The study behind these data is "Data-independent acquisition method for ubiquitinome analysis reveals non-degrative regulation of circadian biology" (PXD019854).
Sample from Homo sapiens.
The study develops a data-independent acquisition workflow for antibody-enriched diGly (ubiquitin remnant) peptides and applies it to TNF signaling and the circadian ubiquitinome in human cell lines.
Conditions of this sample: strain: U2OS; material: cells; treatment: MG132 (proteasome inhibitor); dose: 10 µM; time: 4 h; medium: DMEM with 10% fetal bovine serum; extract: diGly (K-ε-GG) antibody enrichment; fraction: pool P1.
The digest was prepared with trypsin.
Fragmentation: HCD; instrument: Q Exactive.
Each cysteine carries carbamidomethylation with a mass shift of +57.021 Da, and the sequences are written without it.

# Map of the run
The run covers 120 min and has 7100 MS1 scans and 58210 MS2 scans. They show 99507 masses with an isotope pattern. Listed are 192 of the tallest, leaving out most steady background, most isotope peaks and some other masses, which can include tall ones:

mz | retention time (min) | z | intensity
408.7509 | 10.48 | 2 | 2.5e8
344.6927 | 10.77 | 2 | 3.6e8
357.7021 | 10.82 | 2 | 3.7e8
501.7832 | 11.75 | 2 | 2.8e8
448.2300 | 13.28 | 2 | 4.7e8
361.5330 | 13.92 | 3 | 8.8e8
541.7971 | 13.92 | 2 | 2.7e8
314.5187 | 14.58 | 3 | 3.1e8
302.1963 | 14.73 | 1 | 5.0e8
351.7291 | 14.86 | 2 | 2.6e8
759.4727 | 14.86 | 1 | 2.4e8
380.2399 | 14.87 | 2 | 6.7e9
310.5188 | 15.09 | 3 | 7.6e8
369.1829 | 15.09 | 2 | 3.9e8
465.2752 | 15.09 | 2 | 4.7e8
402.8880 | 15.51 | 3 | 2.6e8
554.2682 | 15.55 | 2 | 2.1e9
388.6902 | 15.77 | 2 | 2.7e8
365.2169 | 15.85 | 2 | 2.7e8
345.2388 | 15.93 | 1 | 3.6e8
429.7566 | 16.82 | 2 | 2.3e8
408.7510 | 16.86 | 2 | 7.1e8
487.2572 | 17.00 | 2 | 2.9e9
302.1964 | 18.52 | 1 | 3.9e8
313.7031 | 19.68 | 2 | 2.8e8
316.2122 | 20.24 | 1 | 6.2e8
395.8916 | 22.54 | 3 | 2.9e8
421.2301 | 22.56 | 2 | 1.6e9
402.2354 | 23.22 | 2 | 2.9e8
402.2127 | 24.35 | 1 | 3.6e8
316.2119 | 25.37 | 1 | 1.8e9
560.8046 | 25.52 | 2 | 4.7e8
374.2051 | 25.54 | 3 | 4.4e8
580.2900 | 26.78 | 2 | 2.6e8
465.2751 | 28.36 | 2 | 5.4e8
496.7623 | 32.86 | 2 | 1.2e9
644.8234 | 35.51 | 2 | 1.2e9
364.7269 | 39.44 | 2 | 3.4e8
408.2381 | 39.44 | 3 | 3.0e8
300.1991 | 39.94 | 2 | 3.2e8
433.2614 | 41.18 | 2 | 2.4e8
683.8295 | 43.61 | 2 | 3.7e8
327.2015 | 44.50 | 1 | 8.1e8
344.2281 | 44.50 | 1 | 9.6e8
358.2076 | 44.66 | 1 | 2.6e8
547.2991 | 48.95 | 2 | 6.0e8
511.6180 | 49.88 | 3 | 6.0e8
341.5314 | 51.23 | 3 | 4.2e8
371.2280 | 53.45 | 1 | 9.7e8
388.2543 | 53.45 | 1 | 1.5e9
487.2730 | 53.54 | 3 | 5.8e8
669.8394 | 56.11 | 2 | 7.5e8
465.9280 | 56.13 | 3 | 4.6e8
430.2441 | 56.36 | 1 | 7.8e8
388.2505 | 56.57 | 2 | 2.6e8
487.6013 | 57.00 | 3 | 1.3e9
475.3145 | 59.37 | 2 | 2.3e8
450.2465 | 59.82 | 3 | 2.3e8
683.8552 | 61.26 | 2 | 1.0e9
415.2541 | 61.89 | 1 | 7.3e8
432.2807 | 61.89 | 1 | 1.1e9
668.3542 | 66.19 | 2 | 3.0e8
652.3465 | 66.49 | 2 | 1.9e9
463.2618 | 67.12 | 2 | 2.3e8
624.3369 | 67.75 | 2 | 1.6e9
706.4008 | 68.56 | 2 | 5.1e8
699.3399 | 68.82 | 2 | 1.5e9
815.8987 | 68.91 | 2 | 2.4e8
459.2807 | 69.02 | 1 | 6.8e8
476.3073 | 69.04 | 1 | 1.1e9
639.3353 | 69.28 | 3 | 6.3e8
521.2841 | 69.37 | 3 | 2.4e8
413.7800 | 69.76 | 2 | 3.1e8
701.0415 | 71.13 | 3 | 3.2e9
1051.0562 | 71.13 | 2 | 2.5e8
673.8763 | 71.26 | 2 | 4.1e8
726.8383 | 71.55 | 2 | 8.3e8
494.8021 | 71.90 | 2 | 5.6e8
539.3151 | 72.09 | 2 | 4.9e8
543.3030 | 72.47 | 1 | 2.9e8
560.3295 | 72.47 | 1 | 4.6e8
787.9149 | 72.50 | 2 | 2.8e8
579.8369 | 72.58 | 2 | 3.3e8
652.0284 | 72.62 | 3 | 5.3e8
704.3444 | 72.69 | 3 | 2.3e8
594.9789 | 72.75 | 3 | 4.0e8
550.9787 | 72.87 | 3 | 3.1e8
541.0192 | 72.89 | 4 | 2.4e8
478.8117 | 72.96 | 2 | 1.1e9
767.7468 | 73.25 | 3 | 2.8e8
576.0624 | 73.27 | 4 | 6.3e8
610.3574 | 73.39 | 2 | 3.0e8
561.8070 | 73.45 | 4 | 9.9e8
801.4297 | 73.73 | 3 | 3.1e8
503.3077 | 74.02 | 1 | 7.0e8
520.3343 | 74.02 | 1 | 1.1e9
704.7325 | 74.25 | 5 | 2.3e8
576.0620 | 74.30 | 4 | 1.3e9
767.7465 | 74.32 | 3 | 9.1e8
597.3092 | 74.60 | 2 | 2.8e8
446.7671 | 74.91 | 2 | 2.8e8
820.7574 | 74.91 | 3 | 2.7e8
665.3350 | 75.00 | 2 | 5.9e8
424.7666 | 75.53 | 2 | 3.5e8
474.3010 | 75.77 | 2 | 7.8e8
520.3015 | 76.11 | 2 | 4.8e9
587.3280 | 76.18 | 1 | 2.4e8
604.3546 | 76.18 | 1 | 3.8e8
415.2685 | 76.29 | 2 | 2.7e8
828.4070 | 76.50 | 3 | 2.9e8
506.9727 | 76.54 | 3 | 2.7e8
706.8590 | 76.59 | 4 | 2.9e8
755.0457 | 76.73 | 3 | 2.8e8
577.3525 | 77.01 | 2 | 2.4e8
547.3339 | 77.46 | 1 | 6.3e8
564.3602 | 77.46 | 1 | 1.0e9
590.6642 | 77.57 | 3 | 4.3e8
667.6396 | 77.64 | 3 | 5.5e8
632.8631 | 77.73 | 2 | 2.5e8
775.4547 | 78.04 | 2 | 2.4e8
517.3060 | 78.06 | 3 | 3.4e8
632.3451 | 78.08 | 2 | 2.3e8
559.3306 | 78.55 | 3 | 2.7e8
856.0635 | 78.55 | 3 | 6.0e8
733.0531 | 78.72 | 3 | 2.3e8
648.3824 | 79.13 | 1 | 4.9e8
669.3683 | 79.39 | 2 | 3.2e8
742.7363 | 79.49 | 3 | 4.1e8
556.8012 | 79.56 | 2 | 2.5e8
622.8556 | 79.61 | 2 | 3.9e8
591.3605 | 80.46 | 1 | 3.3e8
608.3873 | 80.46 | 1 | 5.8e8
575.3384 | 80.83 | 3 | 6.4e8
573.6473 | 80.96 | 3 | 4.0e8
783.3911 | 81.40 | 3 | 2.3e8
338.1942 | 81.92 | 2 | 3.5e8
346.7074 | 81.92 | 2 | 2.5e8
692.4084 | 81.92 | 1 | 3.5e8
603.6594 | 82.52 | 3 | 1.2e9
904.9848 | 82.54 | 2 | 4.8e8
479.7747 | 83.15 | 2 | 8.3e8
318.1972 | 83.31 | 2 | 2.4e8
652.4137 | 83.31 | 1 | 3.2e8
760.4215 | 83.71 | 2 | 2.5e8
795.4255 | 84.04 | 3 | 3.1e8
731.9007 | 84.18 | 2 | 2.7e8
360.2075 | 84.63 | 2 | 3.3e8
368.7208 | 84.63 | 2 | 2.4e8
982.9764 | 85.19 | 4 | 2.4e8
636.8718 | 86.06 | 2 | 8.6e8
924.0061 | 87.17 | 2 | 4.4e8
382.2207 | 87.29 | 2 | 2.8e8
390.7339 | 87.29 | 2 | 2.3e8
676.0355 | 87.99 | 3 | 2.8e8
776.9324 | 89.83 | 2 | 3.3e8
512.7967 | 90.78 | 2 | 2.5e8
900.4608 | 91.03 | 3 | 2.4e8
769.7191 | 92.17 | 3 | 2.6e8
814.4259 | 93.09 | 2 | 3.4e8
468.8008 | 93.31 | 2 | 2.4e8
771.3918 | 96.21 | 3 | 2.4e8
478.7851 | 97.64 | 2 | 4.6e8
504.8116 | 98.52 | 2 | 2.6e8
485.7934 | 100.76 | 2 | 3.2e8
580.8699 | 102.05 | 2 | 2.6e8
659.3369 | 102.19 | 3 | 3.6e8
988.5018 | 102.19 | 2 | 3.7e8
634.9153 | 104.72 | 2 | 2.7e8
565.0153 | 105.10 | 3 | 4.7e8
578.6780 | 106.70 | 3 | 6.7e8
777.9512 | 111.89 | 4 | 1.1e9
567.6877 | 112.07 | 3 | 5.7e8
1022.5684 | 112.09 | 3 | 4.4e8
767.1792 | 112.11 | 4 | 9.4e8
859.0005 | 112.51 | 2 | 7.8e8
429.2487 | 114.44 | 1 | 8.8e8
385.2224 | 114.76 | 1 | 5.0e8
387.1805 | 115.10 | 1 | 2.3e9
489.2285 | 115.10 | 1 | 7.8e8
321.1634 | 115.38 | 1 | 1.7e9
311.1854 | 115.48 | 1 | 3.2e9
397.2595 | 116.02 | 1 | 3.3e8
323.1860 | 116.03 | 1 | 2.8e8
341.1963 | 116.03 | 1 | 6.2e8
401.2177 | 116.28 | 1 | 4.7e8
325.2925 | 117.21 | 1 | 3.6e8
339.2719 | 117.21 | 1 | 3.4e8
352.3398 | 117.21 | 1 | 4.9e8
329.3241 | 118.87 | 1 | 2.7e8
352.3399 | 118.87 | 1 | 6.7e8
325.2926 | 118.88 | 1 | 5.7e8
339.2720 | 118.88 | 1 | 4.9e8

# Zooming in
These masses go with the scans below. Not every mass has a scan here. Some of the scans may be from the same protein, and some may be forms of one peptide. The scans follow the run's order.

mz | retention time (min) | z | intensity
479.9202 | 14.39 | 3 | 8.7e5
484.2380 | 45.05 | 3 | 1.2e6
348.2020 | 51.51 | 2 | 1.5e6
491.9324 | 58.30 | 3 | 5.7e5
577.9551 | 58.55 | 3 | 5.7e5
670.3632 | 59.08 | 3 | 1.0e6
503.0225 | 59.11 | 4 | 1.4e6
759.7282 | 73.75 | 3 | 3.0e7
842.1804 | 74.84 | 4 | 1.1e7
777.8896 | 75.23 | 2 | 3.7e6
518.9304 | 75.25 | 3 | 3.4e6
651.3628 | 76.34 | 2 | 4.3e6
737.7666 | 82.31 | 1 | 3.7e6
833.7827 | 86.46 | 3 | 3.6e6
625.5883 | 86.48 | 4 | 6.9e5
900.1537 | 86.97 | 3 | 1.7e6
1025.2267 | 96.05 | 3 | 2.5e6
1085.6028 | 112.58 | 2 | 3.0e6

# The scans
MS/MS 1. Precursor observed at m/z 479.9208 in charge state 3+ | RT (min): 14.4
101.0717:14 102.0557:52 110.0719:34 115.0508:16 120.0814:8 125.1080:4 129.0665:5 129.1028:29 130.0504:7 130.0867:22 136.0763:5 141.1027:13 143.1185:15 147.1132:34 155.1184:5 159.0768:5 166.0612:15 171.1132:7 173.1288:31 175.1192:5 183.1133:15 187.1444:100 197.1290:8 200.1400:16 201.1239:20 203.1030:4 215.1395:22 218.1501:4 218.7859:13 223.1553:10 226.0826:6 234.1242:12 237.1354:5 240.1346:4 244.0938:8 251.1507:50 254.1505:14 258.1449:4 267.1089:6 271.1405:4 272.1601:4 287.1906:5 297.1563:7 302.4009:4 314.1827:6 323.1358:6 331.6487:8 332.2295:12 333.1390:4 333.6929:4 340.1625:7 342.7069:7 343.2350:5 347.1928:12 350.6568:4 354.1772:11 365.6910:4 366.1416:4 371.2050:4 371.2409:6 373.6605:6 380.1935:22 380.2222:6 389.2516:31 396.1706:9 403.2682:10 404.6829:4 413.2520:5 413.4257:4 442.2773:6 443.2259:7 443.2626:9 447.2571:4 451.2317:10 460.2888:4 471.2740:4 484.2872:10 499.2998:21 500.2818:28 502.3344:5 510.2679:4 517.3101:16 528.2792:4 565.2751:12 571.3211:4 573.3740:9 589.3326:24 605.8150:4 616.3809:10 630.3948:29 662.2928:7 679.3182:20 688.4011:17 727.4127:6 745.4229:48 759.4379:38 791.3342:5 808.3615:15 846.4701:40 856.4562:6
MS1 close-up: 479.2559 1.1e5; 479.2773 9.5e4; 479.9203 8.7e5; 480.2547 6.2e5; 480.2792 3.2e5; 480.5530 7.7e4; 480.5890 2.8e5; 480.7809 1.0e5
Annotated peaks: {"101.0717": "immonium Q", "102.0557": "immonium E", "110.0719": "immonium H", "129.1028": "y1-H2O+", "130.0867": "y1-NH3+", "147.1132": "y1+", "223.1553": "a2+", "251.1507": "b2+", "331.6487": "b6-NH3++", "340.1625": "b6++", "371.2409": "y2-H2O+", "380.1935": "b3+", "380.2222": "y5++", "389.2516": "y2+", "396.1706": "b7-NH3++", "404.6829": "b7++", "451.2317": "b4+", "484.2872": "int. LQK[+114.0429]", "499.2998": "y3-H2O+", "500.2818": "y3-NH3+", "517.3101": "y3+", "565.2751": "b5+", "630.3948": "y4+", "662.2928": "b6-NH3+", "679.3182": "b6+", "759.4379": "y5+", "791.3342": "b7-NH3+", "808.3615": "b7+", "856.4562": "y6-NH3+"}
Peptide: LHEANNELQK[+114.0429]K
Chance of being right: 99%
Source protein: Protein Hook homolog 3 (HOOK3, Q86VS8)

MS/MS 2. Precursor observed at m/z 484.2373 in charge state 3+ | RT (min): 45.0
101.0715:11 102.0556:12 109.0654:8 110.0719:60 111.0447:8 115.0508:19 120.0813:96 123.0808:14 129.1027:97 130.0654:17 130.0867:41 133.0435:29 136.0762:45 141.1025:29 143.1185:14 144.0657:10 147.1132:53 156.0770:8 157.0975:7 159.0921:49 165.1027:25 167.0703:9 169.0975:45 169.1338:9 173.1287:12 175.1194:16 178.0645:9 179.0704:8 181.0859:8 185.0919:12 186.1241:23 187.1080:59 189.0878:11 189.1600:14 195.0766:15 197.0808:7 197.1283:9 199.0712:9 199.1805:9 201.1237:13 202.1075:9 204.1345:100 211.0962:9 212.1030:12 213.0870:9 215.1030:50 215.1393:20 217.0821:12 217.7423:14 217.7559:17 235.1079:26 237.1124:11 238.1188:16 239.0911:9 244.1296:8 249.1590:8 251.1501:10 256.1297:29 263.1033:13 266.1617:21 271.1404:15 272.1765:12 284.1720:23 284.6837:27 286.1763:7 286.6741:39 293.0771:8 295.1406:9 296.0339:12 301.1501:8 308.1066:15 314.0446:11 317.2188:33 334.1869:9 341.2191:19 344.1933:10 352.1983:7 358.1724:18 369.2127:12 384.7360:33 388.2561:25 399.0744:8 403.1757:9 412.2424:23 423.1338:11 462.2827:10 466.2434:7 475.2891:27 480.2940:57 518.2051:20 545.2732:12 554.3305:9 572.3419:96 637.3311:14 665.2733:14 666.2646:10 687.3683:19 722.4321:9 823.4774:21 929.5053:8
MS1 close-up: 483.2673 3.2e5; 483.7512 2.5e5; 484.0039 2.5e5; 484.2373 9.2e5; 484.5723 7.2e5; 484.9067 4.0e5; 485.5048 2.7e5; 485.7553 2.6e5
Annotated peaks: {"120.0813": "immonium F", "129.1027": "y1-H2O+", "130.0867": "y1-NH3+", "133.0435": "immonium C(cam)", "147.1132": "y1+", "186.1241": "y2-H2O+", "187.1080": "a2+", "204.1345": "y2+", "215.1030": "b2+", "238.1188": "int. PSA-H2O", "256.1297": "int. PSA", "286.6741": "y6++", "317.2188": "y3+", "369.2127": "int. PSAI", "388.2561": "y4+", "423.1338": "int. DFC", "475.2891": "y5+", "518.2051": "int. CK[+114.0429]D", "545.2732": "y9++", "554.3305": "y6-H2O+", "572.3419": "y6+", "665.2733": "int. DFCK[+114.0429]", "687.3683": "y7+", "929.5053": "y8+"}
Peptide: VDFCK[+114.0429]DPSAIGK
Chance of being right: 99%
Source protein: Caspase-6 (CASP6, P55212)

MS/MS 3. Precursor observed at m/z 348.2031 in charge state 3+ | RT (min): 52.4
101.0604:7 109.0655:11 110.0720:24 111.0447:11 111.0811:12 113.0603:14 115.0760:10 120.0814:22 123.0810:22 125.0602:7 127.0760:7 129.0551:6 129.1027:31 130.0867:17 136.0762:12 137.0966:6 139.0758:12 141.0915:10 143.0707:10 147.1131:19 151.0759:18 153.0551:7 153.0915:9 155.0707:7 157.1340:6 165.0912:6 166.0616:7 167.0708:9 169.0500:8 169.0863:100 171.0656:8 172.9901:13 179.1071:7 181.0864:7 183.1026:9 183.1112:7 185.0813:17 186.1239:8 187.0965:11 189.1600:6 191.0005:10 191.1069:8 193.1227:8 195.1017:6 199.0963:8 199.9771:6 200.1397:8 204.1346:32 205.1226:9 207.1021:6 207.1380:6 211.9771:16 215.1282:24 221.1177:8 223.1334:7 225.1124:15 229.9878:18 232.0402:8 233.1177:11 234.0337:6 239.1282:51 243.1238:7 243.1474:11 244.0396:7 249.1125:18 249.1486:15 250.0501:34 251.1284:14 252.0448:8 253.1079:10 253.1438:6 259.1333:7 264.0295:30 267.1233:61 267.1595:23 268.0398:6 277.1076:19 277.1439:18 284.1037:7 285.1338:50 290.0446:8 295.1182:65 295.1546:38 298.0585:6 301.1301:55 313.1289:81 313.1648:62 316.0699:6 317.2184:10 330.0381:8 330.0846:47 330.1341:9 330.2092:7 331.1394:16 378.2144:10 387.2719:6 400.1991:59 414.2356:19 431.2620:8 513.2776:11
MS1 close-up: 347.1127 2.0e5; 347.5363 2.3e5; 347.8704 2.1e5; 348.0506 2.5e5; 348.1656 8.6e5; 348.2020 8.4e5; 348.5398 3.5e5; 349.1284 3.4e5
Annotated peaks: -
Peptide: unidentified

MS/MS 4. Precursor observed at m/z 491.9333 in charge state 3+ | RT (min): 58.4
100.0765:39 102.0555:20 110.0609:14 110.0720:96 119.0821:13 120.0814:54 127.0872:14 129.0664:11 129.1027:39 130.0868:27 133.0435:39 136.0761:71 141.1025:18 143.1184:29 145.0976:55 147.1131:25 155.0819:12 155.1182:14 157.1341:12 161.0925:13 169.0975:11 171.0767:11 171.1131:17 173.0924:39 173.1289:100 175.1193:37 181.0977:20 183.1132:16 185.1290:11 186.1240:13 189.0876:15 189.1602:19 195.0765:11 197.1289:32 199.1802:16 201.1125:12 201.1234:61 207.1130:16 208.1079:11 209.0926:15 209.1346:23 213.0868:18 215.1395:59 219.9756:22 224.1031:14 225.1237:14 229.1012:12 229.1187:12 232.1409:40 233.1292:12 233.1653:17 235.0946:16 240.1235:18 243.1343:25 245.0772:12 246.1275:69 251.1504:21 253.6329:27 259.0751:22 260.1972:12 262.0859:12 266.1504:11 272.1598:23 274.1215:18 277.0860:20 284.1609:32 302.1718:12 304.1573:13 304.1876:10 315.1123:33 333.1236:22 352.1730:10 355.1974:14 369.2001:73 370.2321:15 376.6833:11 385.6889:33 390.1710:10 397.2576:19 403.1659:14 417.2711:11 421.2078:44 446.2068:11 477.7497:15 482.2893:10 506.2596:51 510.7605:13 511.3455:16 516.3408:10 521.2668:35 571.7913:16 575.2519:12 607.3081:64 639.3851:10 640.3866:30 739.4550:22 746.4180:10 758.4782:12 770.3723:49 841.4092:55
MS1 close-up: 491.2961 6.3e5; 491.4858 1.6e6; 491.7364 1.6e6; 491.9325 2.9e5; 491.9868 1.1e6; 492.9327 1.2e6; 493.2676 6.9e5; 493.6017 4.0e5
Annotated peaks: -
Peptide: not identified
A peptide near this m/z would explain some peaks: ATCIEM[+15.9949]VTSLAYTHHGR [z=4] - b2+ 173.0924, y1+ 175.1193, y2+ 232.1409, b3+ 333.1236, y3+ 369.2001, b4+ 446.2068, y4+ 506.2596, b5+ 575.2519, y5+ 607.3081, y6+ 770.3723, y7+ 841.4092

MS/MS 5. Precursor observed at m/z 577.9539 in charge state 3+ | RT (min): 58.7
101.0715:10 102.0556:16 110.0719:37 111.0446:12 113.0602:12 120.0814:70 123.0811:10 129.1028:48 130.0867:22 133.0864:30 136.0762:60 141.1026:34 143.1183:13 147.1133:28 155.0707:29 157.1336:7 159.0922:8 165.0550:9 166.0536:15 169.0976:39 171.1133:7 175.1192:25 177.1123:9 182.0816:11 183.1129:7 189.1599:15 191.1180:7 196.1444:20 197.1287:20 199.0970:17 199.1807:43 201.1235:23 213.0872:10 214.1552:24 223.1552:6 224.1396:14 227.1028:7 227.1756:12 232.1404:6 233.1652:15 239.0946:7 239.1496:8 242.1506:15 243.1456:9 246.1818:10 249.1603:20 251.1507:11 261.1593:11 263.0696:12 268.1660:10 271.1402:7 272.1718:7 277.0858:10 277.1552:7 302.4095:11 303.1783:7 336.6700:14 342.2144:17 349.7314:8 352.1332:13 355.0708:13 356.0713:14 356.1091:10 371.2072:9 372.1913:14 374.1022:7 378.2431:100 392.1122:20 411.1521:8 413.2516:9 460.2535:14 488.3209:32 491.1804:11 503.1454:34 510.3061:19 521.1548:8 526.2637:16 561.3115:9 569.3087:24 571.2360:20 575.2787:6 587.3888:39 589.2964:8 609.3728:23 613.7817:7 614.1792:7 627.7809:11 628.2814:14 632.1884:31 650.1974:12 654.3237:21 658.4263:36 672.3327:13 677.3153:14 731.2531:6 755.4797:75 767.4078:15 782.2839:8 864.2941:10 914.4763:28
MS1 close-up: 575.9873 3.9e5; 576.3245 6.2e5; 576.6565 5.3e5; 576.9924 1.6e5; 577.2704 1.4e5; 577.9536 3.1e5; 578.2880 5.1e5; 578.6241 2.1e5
Annotated peaks: {"102.0556": "a1+", "129.1028": "y1-H2O+", "130.0867": "y1-NH3+", "147.1133": "y1+", "246.1818": "y2+", "268.1660": "int. PAV", "356.1091": "b3-H2O+", "374.1022": "int. EDM[+15.9949]-H2O", "378.2431": "y6++", "392.1122": "int. EDM[+15.9949]", "413.2516": "int. AVK[+114.0429]", "488.3209": "y3+", "491.1804": "int. DM[+15.9949]EV", "503.1454": "b4-H2O+", "510.3061": "int. PAVK[+114.0429]", "521.1548": "b4+", "587.3888": "y4+", "609.3728": "int. PAVK[+114.0429]V", "632.1884": "b5-H2O+", "650.1974": "b5+", "658.4263": "y5+", "731.2531": "b6-H2O+", "755.4797": "y6+", "864.2941": "b7+"}
Peptide: EEDM[+15.9949]EVDIPAVK[+114.0429]VK
Chance of being right: 99%
Source protein: DNA-directed RNA polymerase III subunit RPC4 (POLR3D, P05423)

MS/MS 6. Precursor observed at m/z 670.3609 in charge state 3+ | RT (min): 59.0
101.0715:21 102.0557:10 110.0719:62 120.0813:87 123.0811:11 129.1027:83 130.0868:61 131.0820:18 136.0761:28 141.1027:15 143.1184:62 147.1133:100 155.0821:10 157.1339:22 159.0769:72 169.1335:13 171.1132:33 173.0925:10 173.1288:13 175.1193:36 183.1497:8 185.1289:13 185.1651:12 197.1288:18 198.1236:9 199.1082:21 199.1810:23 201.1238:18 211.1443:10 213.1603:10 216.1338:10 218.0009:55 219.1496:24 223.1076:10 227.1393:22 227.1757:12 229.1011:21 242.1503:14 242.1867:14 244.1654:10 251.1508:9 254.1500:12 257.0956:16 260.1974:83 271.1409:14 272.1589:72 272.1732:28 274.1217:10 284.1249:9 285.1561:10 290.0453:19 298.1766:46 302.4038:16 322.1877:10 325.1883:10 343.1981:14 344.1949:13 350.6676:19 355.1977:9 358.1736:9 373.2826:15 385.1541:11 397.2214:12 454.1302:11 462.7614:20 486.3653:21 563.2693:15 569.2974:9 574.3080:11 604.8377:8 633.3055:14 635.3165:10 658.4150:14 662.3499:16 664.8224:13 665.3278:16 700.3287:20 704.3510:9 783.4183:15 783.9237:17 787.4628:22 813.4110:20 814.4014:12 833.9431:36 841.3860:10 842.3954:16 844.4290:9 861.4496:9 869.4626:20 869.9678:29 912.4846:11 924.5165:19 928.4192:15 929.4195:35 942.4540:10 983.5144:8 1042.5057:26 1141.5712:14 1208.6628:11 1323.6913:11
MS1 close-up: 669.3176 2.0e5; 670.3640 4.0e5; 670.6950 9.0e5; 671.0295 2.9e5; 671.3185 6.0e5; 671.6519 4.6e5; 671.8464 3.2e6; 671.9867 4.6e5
Annotated peaks: {"102.0557": "immonium E", "110.0719": "immonium H", "129.1027": "y1-H2O+", "130.0868": "y1-NH3+", "131.0820": "a2+", "147.1133": "y1+", "159.0769": "b2+", "242.1503": "int. GLA", "242.1867": "y2-H2O+", "244.1654": "a3+", "254.1500": "b3-H2O+", "260.1974": "y2+", "272.1589": "b3+", "285.1561": "int. GNL", "325.1883": "b4-H2O+", "343.1981": "b4+", "373.2826": "y3+", "462.7614": "y8++", "486.3653": "y4+", "604.8377": "y11++", "658.4150": "y6+", "662.3499": "y12++", "783.4183": "y13++", "783.9237": "y13++ 13C", "787.4628": "y7+", "833.9431": "y14++", "869.4626": "y15++", "869.9678": "y15++ 13C", "924.5165": "y8+", "1208.6628": "y11+", "1323.6913": "y12+"}
Peptide: TGLATK[+114.0429]DGNLHEGDIILK
Chance of being right: 99%
Source protein: Tight junction protein 2 (TJP2, Q9UDY2)

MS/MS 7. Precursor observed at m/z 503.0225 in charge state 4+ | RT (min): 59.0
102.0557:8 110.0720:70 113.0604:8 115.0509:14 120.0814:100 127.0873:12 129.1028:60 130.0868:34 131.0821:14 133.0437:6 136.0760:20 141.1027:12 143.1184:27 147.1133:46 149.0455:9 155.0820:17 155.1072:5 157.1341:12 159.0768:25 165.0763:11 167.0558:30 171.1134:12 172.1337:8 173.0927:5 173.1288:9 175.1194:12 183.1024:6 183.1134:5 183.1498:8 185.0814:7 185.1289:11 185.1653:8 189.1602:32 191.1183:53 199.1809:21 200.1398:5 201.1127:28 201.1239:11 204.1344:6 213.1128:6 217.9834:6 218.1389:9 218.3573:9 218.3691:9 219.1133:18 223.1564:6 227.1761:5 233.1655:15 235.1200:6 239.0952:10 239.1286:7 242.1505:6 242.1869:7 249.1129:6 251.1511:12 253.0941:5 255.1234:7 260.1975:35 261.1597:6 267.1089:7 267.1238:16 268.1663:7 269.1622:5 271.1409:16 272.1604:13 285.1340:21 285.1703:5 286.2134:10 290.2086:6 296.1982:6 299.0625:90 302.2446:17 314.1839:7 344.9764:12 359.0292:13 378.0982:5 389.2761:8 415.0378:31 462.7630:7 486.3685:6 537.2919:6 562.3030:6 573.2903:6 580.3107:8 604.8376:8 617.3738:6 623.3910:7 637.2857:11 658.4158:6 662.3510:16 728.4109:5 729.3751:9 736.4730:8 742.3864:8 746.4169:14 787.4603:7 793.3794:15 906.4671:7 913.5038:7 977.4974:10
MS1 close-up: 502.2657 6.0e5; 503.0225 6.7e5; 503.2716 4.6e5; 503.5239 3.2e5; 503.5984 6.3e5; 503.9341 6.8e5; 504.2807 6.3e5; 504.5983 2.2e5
The same neutral mass as scan 6, in a different charge state and at about the same time. Shared peaks include that scan's y1+, y2+, y4+, y6+, y7+, y8++, y11++ and y12++.
Annotated peaks: {"102.0557": "immonium E", "110.0720": "immonium H", "129.1028": "y1-H2O+", "130.0868": "y1-NH3+", "131.0821": "a2+", "147.1133": "y1+", "159.0768": "b2+", "242.1869": "y2-H2O+", "260.1975": "y2+", "272.1604": "b3+", "462.7630": "y8++", "486.3685": "y4+", "604.8376": "y11++", "658.4158": "y6+", "662.3510": "y12++", "787.4603": "y7+"}
Peptide: TGLATK[+114.0429]DGNLHEGDIILK
Chance of being right: 99%
Source protein: Tight junction protein 2 (TJP2, Q9UDY2)

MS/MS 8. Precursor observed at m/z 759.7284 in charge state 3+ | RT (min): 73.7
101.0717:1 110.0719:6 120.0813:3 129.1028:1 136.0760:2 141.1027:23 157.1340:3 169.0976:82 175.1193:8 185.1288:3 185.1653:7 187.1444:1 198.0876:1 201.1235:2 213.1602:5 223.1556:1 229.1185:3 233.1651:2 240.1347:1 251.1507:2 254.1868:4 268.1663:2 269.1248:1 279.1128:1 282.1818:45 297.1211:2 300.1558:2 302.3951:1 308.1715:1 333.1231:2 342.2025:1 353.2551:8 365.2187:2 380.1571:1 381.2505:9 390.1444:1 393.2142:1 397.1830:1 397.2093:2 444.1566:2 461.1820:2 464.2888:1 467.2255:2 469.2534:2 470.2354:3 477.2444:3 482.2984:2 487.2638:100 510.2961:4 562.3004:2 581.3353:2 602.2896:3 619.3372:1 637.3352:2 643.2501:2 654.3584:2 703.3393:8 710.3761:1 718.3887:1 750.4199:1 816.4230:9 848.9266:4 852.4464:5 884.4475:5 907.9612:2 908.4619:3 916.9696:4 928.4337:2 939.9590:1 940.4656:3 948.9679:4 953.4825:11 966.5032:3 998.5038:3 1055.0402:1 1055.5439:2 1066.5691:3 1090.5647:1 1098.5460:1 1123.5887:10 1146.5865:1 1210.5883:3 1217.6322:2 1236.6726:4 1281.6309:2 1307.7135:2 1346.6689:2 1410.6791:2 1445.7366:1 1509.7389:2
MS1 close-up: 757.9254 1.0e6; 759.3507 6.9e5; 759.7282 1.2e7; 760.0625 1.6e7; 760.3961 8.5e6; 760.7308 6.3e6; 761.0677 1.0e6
Annotated peaks: {"101.0717": "immonium Q", "110.0719": "immonium H", "141.1027": "a2+", "157.1340": "int. AI-CO", "169.0976": "b2+", "175.1193": "y1+", "185.1288": "int. AI", "185.1653": "int. IV-CO", "201.1235": "int. VE-CO", "213.1602": "int. IV", "223.1556": "int. LH-CO", "229.1185": "int. VE", "251.1507": "int. LH", "254.1868": "a3+", "282.1818": "b3+", "300.1558": "int. VEA", "308.1715": "int. GLH", "333.1231": "int. GM[+15.9949]Q", "342.2025": "int. IVE", "353.2551": "a4+", "381.2505": "b4+", "390.1444": "int. GGM[+15.9949]Q", "467.2255": "int. HLTD", "469.2534": "y4-H2O+", "470.2354": "y4-NH3+", "477.2444": "y8++", "482.2984": "a5+", "487.2638": "y4+", "510.2961": "b5+", "562.3004": "y10++", "581.3353": "b6+", "602.2896": "y5+", "654.3584": "y12++", "703.3393": "y6+", "718.3887": "y13++", "816.4230": "y7+", "848.9266": "y16++", "852.4464": "y17-CH4SO++", "884.4475": "y17++", "916.9696": "y18-CH4SO++", "939.9590": "y18-H2O++", "948.9679": "y18++", "953.4825": "y8+", "966.5032": "y19-CH4SO++", "998.5038": "y19++", "1055.0402": "y20++", "1055.5439": "y20++ 13C", "1066.5691": "y9+", "1090.5647": "y21++", "1123.5887": "y10+", "1236.6726": "y11+", "1307.7135": "y12+"}
Peptide: PAIVEAGGM[+15.9949]QALGLHLTDPSQR
Chance of being right: 99%
Source protein: Catenin beta-1 (CTNNB1, P35222)

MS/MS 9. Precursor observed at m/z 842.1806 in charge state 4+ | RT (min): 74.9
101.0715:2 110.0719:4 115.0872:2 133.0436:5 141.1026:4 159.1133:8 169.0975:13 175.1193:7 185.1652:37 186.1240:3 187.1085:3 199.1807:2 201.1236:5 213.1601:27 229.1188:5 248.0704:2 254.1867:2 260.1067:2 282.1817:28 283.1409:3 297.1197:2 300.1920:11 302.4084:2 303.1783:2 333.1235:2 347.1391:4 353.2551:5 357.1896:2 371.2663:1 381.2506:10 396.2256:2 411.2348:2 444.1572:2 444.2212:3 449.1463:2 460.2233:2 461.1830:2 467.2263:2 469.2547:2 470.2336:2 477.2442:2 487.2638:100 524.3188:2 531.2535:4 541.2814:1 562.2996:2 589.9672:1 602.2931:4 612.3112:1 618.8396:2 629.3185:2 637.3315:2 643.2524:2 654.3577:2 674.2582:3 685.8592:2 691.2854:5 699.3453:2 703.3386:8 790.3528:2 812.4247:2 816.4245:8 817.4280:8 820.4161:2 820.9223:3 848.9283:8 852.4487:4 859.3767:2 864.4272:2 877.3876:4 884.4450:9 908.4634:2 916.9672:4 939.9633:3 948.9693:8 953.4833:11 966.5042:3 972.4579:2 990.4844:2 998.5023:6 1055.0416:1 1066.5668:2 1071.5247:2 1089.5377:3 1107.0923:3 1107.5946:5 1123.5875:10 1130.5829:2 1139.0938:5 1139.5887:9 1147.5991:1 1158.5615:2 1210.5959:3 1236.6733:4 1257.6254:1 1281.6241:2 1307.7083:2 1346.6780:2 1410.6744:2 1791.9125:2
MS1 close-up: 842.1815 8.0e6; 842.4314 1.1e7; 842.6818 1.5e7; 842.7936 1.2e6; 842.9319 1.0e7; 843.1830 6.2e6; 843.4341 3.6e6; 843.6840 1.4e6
Against scan 8, the neutral mass is about 1088.53 Da heavier. The peaks in common include that scan's y11+, y12+, y12++, y16++, y17++, y18++, y19++ and y20++. Shifted by that mass: scan 8's b2+ to 1257.6254 (b11+ here).
Annotated peaks: {"101.0715": "immonium Q", "110.0719": "immonium H", "133.0436": "immonium C(cam)", "141.1026": "int. PA-CO", "159.1133": "int. SV-CO", "169.0975": "int. PA", "175.1193": "y1+", "185.1652": "a2+", "187.1085": "int. SV", "201.1236": "int. LS", "213.1601": "b2+", "229.1188": "int. VE", "248.0704": "int. CS", "260.1067": "int. VC", "282.1817": "b3-H2O+", "300.1920": "b3+", "303.1783": "y2+", "333.1235": "int. GM[+15.9949]Q", "347.1391": "int. SVC", "357.1896": "int. NK[+114.0429]", "381.2506": "b4-H2O+", "411.2348": "int. K[+114.0429]PA", "444.2212": "int. SNK[+114.0429]", "449.1463": "int. CSSN", "460.2233": "int. LSVC", "467.2263": "int. HLTD", "469.2547": "y4-H2O+", "470.2336": "y4-NH3+", "477.2442": "y8++", "487.2638": "y4+", "524.3188": "int. K[+114.0429]PAI", "531.2535": "int. SSNK[+114.0429]", "541.2814": "b5-H2O+", "562.2996": "y10++", "589.9672": "y17+++", "602.2931": "y5+", "618.8396": "y11++", "629.3185": "b11++", "654.3577": "y12++", "685.8592": "b12++", "703.3386": "y6+", "816.4245": "y7+", "817.4280": "y7+ 13C", "820.4161": "y15++", "820.9223": "y15++ 13C", "848.9283": "y16++", "852.4487": "y17-CH4SO++", "884.4450": "y17++", "916.9672": "y18-CH4SO++", "939.9633": "y18-H2O++", "948.9693": "y18++", "953.4833": "y8+", "966.5042": "y19-CH4SO++", "998.5023": "y19++", "1055.0416": "y20++", "1066.5668": "y9+", "1071.5247": "b9-H2O+", "1089.5377": "b9+", "1107.0923": "y22-CH4SO++", "1107.5946": "y22-CH4SO++ 13C", "1123.5875": "y10+", "1130.5829": "y22-NH3++", "1139.0938": "y22++", "1139.5887": "y22++ 13C", "1236.6733": "y11+", "1257.6254": "b11+", "1307.7083": "y12+"}
Peptide: VLSVCSSNK[+114.0429]PAIVEAGGM[+15.9949]QALGLHLTDPSQR
Chance of being right: 99%
Source protein: Catenin beta-1 (CTNNB1, P35222)

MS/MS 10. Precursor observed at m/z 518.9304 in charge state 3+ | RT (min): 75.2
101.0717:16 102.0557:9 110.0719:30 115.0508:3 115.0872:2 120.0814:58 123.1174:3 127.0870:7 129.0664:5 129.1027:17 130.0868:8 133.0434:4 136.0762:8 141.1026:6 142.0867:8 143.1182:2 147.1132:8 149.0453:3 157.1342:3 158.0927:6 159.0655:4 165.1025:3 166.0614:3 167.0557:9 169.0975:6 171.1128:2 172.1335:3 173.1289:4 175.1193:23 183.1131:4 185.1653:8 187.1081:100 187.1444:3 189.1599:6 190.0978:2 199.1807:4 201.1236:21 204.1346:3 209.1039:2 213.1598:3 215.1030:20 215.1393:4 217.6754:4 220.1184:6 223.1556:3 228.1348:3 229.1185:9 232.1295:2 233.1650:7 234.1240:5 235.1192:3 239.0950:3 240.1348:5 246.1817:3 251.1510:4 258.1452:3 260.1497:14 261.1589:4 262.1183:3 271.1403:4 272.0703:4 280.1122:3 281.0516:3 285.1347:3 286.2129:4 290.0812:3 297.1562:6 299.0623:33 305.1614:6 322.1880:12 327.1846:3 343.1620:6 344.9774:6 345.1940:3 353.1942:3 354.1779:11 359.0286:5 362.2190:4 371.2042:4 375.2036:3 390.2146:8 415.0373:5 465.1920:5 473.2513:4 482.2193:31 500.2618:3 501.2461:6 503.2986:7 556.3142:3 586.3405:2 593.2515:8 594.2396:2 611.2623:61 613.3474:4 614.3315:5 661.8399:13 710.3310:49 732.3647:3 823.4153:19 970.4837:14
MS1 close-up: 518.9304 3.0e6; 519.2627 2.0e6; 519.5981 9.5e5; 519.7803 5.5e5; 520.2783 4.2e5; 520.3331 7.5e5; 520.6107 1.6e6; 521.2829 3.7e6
Annotated peaks: {"101.0717": "immonium Q", "102.0557": "immonium E", "120.0814": "immonium F", "133.0434": "immonium C(cam)", "158.0927": "y1-NH3+", "175.1193": "y1+", "185.1653": "int. LV-CO", "187.1081": "a2+", "201.1236": "int. VE-CO", "213.1598": "int. LV", "215.1030": "b2+", "228.1348": "int. VQ", "229.1185": "int. VE", "233.1650": "int. FL-CO", "261.1589": "int. FL", "272.0703": "int. EC-H2O", "290.0812": "int. EC", "305.1614": "y2-NH3+", "322.1880": "y2+", "343.1620": "b3+", "362.2190": "int. K[+114.0429]F-CO", "371.2042": "int. QK[+114.0429]", "390.2146": "int. K[+114.0429]F", "465.1920": "y3-NH3+", "482.2193": "y3+", "503.2986": "int. K[+114.0429]FL", "593.2515": "y4-H2O+", "594.2396": "y4-NH3+", "611.2623": "y4+", "661.8399": "y9-H2O++", "710.3310": "y5+", "732.3647": "b5+", "823.4153": "y6+", "970.4837": "y7+"}
Peptide: DVQK[+114.0429]FLVECFR
Chance of being right: 99%
Source protein: Guanine nucleotide-binding protein subunit alpha-13 (GNA13, Q14344)

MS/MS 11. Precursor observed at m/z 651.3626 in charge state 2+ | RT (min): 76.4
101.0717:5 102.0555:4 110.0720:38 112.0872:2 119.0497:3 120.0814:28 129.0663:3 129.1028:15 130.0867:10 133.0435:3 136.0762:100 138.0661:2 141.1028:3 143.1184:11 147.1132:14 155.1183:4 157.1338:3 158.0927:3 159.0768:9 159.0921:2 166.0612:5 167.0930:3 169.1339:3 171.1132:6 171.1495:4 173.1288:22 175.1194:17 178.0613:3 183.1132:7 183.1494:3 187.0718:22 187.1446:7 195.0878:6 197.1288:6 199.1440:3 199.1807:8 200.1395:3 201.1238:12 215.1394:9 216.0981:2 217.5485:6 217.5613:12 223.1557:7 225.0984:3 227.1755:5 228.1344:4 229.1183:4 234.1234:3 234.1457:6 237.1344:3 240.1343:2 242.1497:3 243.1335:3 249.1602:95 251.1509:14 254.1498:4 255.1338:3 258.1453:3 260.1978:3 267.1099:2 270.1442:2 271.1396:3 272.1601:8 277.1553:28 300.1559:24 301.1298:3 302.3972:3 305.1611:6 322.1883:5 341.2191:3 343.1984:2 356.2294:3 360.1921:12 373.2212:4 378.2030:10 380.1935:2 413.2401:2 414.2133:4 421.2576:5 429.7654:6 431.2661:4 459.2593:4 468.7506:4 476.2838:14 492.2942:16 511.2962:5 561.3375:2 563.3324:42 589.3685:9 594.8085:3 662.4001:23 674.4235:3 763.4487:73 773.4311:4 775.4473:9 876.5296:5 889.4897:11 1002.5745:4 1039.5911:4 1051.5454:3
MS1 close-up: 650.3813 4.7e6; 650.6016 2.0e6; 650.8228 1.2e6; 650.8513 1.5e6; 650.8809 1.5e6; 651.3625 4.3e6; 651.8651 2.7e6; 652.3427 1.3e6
Annotated peaks: {"129.1028": "y1-H2O+", "130.0867": "y1-NH3+", "147.1132": "y1+", "159.0768": "a2+", "159.0921": "immonium W", "187.0718": "b2+", "234.1457": "y2+", "272.1601": "a3+", "300.1559": "b3+", "413.2401": "b4+", "459.2593": "y3-NH3+", "476.2838": "y3+", "589.3685": "y4+", "775.4473": "y5+", "889.4897": "y6+", "1002.5745": "y7+"}
Peptide: DALLNWLK[+114.0429]SK
Chance of being right: 99%
Source protein: Phosphatidylinositol 4,5-bisphosphate 3-kinase catalytic subunit delta isoform (PIK3CD, O00329)

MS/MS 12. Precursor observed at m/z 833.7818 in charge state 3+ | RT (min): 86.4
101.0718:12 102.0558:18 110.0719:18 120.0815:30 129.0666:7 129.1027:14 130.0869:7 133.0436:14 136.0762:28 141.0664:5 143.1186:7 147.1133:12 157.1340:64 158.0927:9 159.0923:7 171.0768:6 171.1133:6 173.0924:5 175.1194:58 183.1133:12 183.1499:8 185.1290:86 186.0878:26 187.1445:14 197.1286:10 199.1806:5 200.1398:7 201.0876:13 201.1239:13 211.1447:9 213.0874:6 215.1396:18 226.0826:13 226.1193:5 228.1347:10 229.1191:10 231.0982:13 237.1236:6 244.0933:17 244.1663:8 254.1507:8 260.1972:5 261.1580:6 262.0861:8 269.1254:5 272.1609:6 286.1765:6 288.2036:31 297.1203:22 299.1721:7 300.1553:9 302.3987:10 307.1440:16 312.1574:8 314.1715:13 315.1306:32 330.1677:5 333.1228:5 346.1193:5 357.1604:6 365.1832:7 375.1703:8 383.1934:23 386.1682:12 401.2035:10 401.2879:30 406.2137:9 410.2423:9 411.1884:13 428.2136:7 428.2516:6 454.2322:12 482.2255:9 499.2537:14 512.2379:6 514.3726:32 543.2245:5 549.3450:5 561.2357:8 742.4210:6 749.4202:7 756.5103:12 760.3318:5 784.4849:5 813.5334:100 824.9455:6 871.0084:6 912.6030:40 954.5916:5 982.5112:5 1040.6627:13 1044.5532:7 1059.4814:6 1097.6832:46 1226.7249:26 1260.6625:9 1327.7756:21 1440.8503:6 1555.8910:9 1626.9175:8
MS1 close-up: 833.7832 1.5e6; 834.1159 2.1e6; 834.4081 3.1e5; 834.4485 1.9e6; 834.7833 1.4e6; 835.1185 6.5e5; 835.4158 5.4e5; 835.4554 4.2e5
Annotated peaks: {"101.0718": "immonium Q", "102.0558": "immonium E", "133.0436": "immonium C(cam)", "157.1340": "a2+", "158.0927": "y1-NH3+", "173.0924": "int. AE-CO", "175.1194": "y1+", "185.1290": "b2+", "186.0878": "int. NA", "187.1445": "int. TL-CO", "197.1286": "int. TL-H2O", "200.1398": "int. QV-CO", "201.0876": "int. AE", "201.1239": "int. DL-CO", "213.0874": "int. TE-H2O", "215.1396": "int. TL", "226.0826": "int. EN-H2O", "228.1347": "int. QV", "229.1191": "int. DL", "231.0982": "int. TE", "244.0933": "int. EN", "262.0861": "int. CT", "286.1765": "a3+", "288.2036": "y2+", "297.1203": "int. AEN-H2O", "300.1553": "int. LAD", "312.1574": "int. DLT-H2O", "314.1715": "b3+", "315.1306": "int. AEN", "330.1677": "int. DLT", "333.1228": "int. ACT", "346.1193": "int. NAC", "357.1604": "int. CTL-H2O", "375.1703": "int. CTL", "386.1682": "int. AENA", "401.2035": "int. TLAD", "401.2879": "y3+", "411.1884": "b4-NH3+", "428.2136": "b4+", "482.2255": "b5-NH3+", "499.2537": "b5+", "514.3726": "y4+", "549.3450": "y9++", "756.5103": "y5+", "760.3318": "b7+", "813.5334": "y6+", "912.6030": "y7+", "1040.6627": "y8+", "1059.4814": "b10+", "1097.6832": "y9+", "1226.7249": "y10+", "1327.7756": "y11+", "1440.8503": "y12+", "1555.8910": "y13+", "1626.9175": "y14+"}
Peptide: LAENACTLADLTEGQVGK[+114.0429]LLIR
Chance of being right: 99%
Source protein: DNA-directed RNA polymerase III subunit RPC4 (POLR3D, P05423)

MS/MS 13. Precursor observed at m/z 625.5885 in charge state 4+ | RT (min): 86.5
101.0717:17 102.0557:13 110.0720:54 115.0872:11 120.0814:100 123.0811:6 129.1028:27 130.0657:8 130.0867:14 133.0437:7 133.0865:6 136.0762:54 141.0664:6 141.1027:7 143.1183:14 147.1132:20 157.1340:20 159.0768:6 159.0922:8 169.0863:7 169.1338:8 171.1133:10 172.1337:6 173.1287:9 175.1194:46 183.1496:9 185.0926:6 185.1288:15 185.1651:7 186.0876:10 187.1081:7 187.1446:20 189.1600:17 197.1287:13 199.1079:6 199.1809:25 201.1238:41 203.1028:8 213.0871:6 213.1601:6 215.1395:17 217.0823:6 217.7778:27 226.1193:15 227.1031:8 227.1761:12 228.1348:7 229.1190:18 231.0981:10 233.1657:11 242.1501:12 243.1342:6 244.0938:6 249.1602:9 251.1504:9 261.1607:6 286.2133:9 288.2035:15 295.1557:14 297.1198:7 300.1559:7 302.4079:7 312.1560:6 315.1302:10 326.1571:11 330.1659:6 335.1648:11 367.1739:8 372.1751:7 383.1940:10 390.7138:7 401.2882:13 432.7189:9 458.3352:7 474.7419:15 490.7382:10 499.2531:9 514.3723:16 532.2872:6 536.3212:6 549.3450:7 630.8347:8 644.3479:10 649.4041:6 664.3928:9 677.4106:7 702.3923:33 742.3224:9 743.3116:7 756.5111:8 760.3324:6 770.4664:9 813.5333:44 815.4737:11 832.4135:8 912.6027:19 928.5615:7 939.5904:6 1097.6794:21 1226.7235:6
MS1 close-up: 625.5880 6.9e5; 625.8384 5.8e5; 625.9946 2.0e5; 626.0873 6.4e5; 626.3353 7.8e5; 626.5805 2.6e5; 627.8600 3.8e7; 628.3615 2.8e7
Same neutral mass as scan 12, at another charge and at about the same time. The peaks in common include that scan's y3+, y4+, y5+, y6+, y7+, y9+, y9++ and y10+.
Annotated peaks: {"101.0717": "immonium Q", "102.0557": "immonium E", "133.0437": "immonium C(cam)", "157.1340": "a2+", "175.1194": "y1+", "185.1288": "b2+", "288.2035": "y2+", "297.1198": "int. AEN-H2O", "300.1559": "int. LAD", "312.1560": "int. DLT-H2O", "315.1302": "int. AEN", "330.1659": "int. DLT", "401.2882": "y3+", "499.2531": "b5+", "514.3723": "y4+", "549.3450": "y9++", "664.3928": "y11++", "742.3224": "b7-H2O+", "743.3116": "b7-NH3+", "756.5111": "y5+", "760.3324": "b7+", "813.5333": "y6+", "912.6027": "y7+", "1097.6794": "y9+", "1226.7235": "y10+"}
Peptide: LAENACTLADLTEGQVGK[+114.0429]LLIR
Chance of being right: 99%
Source protein: DNA-directed RNA polymerase III subunit RPC4 (POLR3D, P05423)

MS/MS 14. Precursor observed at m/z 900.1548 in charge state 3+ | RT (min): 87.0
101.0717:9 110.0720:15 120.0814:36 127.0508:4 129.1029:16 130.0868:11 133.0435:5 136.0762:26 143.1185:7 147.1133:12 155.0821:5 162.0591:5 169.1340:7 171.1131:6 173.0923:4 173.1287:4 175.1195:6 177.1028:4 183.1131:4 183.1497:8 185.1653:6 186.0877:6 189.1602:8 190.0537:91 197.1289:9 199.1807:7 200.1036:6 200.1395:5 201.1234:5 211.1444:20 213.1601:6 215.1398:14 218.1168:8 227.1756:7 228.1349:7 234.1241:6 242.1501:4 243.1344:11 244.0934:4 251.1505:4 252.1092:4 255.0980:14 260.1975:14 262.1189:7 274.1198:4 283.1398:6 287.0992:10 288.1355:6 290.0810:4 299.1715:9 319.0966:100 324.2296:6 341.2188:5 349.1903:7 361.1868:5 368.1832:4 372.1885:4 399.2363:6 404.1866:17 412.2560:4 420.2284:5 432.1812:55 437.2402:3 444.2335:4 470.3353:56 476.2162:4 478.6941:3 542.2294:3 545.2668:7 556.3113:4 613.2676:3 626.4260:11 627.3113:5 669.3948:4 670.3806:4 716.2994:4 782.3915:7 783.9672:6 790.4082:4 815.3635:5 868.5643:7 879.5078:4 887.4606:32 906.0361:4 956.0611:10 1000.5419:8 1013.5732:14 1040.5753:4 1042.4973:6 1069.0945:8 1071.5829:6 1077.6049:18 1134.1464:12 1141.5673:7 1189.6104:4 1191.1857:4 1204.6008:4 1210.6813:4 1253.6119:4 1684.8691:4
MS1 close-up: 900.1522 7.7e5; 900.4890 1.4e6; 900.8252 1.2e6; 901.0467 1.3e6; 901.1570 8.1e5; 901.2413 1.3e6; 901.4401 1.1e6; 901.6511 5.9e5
Annotated peaks: {"101.0717": "immonium Q", "129.1029": "y1-H2O+", "130.0868": "y1-NH3+", "136.0762": "immonium Y", "147.1133": "y1+", "162.0591": "a1+", "169.1340": "int. VP-CO", "183.1497": "int. PL-CO", "190.0537": "b1+", "197.1289": "int. VP", "199.1807": "int. LI-CO", "211.1444": "int. PL", "215.1398": "int. EL-CO", "227.1756": "int. LI", "242.1501": "int. IQ", "243.1344": "int. EL", "244.0934": "int. QD", "255.0980": "b2-CH4SO+", "260.1975": "y2+", "319.0966": "b2+", "324.2296": "int. PLI", "368.1832": "b3-CH4SO+", "399.2363": "int. VK[+114.0429]G", "404.1866": "a3+", "432.1812": "b3+", "437.2402": "int. PPLE", "470.3353": "y4+", "545.2668": "b4+", "626.4260": "y6+", "783.9672": "y13++", "868.5643": "y7+", "956.0611": "y16++", "1013.5732": "y17++", "1069.0945": "y18-NH3++", "1077.6049": "y18++", "1134.1464": "y19++"}
Peptide: [+42.0106]-M[+15.9949]ELIQDTSRPPLEYVK[+114.0429]GVPLIK
Chance of being right: 99%
Source protein: Sulfotransferase 1A1 (SULT1A1, P50225) (or a close relative)

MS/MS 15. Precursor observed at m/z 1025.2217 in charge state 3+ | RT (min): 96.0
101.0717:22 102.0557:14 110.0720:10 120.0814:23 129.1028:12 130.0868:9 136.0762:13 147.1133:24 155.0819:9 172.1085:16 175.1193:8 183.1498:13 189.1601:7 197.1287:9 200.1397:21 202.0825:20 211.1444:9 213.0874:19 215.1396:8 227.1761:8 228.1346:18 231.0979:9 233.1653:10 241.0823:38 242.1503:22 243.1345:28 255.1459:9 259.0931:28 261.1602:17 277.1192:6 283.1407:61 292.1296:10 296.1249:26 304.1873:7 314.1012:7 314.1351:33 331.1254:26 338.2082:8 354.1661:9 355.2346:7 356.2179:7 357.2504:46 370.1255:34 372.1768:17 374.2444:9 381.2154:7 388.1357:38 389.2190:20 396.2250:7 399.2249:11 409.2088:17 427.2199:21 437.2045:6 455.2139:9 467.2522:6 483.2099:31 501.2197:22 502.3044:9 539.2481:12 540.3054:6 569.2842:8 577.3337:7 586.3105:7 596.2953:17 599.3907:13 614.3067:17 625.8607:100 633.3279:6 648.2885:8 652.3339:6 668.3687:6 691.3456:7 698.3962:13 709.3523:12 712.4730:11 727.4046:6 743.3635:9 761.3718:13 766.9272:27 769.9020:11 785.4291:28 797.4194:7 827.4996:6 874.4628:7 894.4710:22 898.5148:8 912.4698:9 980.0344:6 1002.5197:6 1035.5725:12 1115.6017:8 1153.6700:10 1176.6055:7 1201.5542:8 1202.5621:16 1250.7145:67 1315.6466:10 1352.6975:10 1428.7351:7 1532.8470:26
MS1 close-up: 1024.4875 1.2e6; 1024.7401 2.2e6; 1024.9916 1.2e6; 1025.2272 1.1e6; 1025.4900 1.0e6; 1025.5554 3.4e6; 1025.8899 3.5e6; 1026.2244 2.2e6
Annotated peaks: {"101.0717": "immonium Q", "102.0557": "a1+", "120.0814": "immonium F", "129.1028": "y1-H2O+", "130.0868": "y1-NH3+", "147.1133": "y1+", "155.0819": "int. PG", "183.1498": "int. LP-CO", "197.1287": "int. TL-H2O", "211.1444": "int. LP", "213.0874": "int. PD", "215.1396": "int. TL", "227.1761": "int. LL", "231.0979": "a2+", "233.1653": "int. LF-CO", "241.0823": "b2-H2O+", "242.1503": "int. LQ", "243.1345": "int. EL", "259.0931": "b2+", "261.1602": "int. LF", "283.1407": "int. PGQ", "296.1249": "int. PDT-H2O", "314.1351": "int. PDT", "338.2082": "int. ELL-H2O", "354.1661": "int. EEL-H2O", "355.2346": "int. LQL", "356.2179": "int. ELL", "357.2504": "y3+", "370.1255": "b3-H2O+", "372.1768": "int. EEL", "374.2444": "int. LLF", "388.1357": "b3+", "389.2190": "int. FLQ", "396.2250": "int. LPGQ", "427.2199": "int. LPDT", "483.2099": "b4-H2O+", "501.2197": "b4+", "502.3044": "int. LFLQ", "539.2481": "int. PPTQD", "577.3337": "y9++", "586.3105": "a5+", "596.2953": "b5-H2O+", "599.3907": "y4+", "614.3067": "b5+", "625.8607": "y10++", "652.3339": "int. PPTQDI", "712.4730": "y5+", "743.3635": "b6-H2O+", "761.3718": "b6+", "766.9272": "y13++", "797.4194": "int. PTQDIK[+114.0429]", "827.4996": "y6+", "874.4628": "b7+", "980.0344": "y17++", "1002.5197": "b8+", "1115.6017": "b9+", "1153.6700": "y9+", "1250.7145": "y10+", "1428.7351": "b12+", "1532.8470": "y13+"}
Peptide: EEELLFLQLPDTLPGQPPTQDIK[+114.0429]PIK
Chance of being right: 99%
Source protein: DNA-directed RNA polymerase III subunit RPC4 (POLR3D, P05423)

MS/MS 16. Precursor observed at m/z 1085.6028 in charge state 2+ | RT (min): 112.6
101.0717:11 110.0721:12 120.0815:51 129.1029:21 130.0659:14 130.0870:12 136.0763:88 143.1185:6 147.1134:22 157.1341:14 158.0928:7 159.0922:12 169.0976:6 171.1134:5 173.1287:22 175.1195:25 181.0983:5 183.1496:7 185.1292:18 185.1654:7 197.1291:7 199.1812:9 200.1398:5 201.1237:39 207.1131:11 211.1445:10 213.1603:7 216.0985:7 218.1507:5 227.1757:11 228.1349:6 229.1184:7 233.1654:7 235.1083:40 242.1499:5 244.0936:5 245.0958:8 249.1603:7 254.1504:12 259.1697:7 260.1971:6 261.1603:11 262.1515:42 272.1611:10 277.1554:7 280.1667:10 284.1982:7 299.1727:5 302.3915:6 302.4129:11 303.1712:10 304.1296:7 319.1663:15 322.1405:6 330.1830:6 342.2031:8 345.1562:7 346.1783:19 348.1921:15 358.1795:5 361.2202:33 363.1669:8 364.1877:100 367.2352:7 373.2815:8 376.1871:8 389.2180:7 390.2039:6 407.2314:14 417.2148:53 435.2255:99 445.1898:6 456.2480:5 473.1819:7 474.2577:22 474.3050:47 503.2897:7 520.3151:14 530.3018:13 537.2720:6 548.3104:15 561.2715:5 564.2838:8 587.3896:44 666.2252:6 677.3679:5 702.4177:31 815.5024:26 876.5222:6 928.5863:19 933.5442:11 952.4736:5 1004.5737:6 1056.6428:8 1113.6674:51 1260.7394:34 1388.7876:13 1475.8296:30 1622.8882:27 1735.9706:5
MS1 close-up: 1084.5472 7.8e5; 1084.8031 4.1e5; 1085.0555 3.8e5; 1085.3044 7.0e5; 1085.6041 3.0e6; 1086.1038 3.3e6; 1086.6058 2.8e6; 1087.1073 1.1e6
Annotated peaks: {"101.0717": "immonium Q", "120.0815": "immonium F", "136.0763": "immonium Y", "157.1341": "int. AI-CO", "158.0928": "y1-NH3+", "173.1287": "a2+", "175.1195": "y1+", "185.1292": "int. AI", "185.1654": "int. LV-CO", "199.1812": "int. IL-CO", "201.1237": "b2+", "207.1131": "int. YA-CO", "213.1603": "int. LV", "216.0985": "int. SQ", "227.1757": "int. IL", "229.1184": "int. LD", "233.1654": "int. IF-CO", "235.1083": "int. YA", "242.1499": "int. QI", "249.1603": "int. LY-CO", "261.1603": "int. IF", "262.1515": "y2+", "277.1554": "int. LY", "299.1727": "int. GQI", "342.2031": "int. ILD", "345.1562": "int. FSQ-H2O", "346.1783": "b3-H2O+", "348.1921": "int. LYA", "361.2202": "y3+", "363.1669": "int. FSQ", "364.1877": "b3+", "407.2314": "a4+", "417.2148": "b4-H2O+", "435.2255": "b4+", "474.3050": "y4+", "520.3151": "y9-NH3++", "530.3018": "b5-H2O+", "548.3104": "b5+", "587.3896": "y5+", "677.3679": "b6-H2O+", "702.4177": "y6+", "815.5024": "y7+", "928.5863": "y8+", "1056.6428": "y9+", "1113.6674": "y10+", "1260.7394": "y11+", "1388.7876": "y12+", "1475.8296": "y13+", "1622.8882": "y14+", "1735.9706": "y15+"}
Peptide: SLYAIFSQFGQILDILVSR
Chance of being right: 99%
Source protein: U1 small nuclear ribonucleoprotein A (SNRPA, P09012)

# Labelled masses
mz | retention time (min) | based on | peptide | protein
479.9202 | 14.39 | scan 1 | LHEANNELQK[+114.0429]K | HOOK3
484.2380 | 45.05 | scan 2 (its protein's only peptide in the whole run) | VDFCK[+114.0429]DPSAIGK | CASP6 (rests on one peptide)
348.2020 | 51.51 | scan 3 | unassigned | -
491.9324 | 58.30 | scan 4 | unassigned | -
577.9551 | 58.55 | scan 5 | EEDM[+15.9949]EVDIPAVK[+114.0429]VK | POLR3D
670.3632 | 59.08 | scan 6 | TGLATK[+114.0429]DGNLHEGDIILK | TJP2
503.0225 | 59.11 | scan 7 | TGLATK[+114.0429]DGNLHEGDIILK | TJP2
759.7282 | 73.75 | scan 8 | PAIVEAGGM[+15.9949]QALGLHLTDPSQR | CTNNB1
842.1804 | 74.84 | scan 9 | VLSVCSSNK[+114.0429]PAIVEAGGM[+15.9949]QALGLHLTDPSQR | CTNNB1
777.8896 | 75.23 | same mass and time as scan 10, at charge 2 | DVQK[+114.0429]FLVECFR | GNA13
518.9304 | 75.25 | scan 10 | DVQK[+114.0429]FLVECFR | GNA13
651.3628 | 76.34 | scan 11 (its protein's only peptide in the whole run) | DALLNWLK[+114.0429]SK | PIK3CD (rests on one peptide)
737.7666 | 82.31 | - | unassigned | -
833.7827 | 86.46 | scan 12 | LAENACTLADLTEGQVGK[+114.0429]LLIR | POLR3D
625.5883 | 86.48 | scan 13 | LAENACTLADLTEGQVGK[+114.0429]LLIR | POLR3D
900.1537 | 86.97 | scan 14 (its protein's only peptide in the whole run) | [+42.0106]-M[+15.9949]ELIQDTSRPPLEYVK[+114.0429]GVPLIK | SULT1A1 (or a close relative) (rests on one peptide)
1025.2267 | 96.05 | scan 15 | EEELLFLQLPDTLPGQPPTQDIK[+114.0429]PIK | POLR3D
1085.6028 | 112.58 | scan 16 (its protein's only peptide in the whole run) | SLYAIFSQFGQILDILVSR | SNRPA (rests on one peptide)

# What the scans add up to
- Scans 5, 12, 13 and 15: 3 peptides of DNA-directed RNA polymerase III subunit RPC4 (POLR3D, P05423). These scans cover residues 207-220, 263-288 and 311-332 of its 398 residues.
- Scans 8 and 9: 2 peptides of Catenin beta-1 (CTNNB1, P35222). These scans cover residues 346-376 of its 781 residues.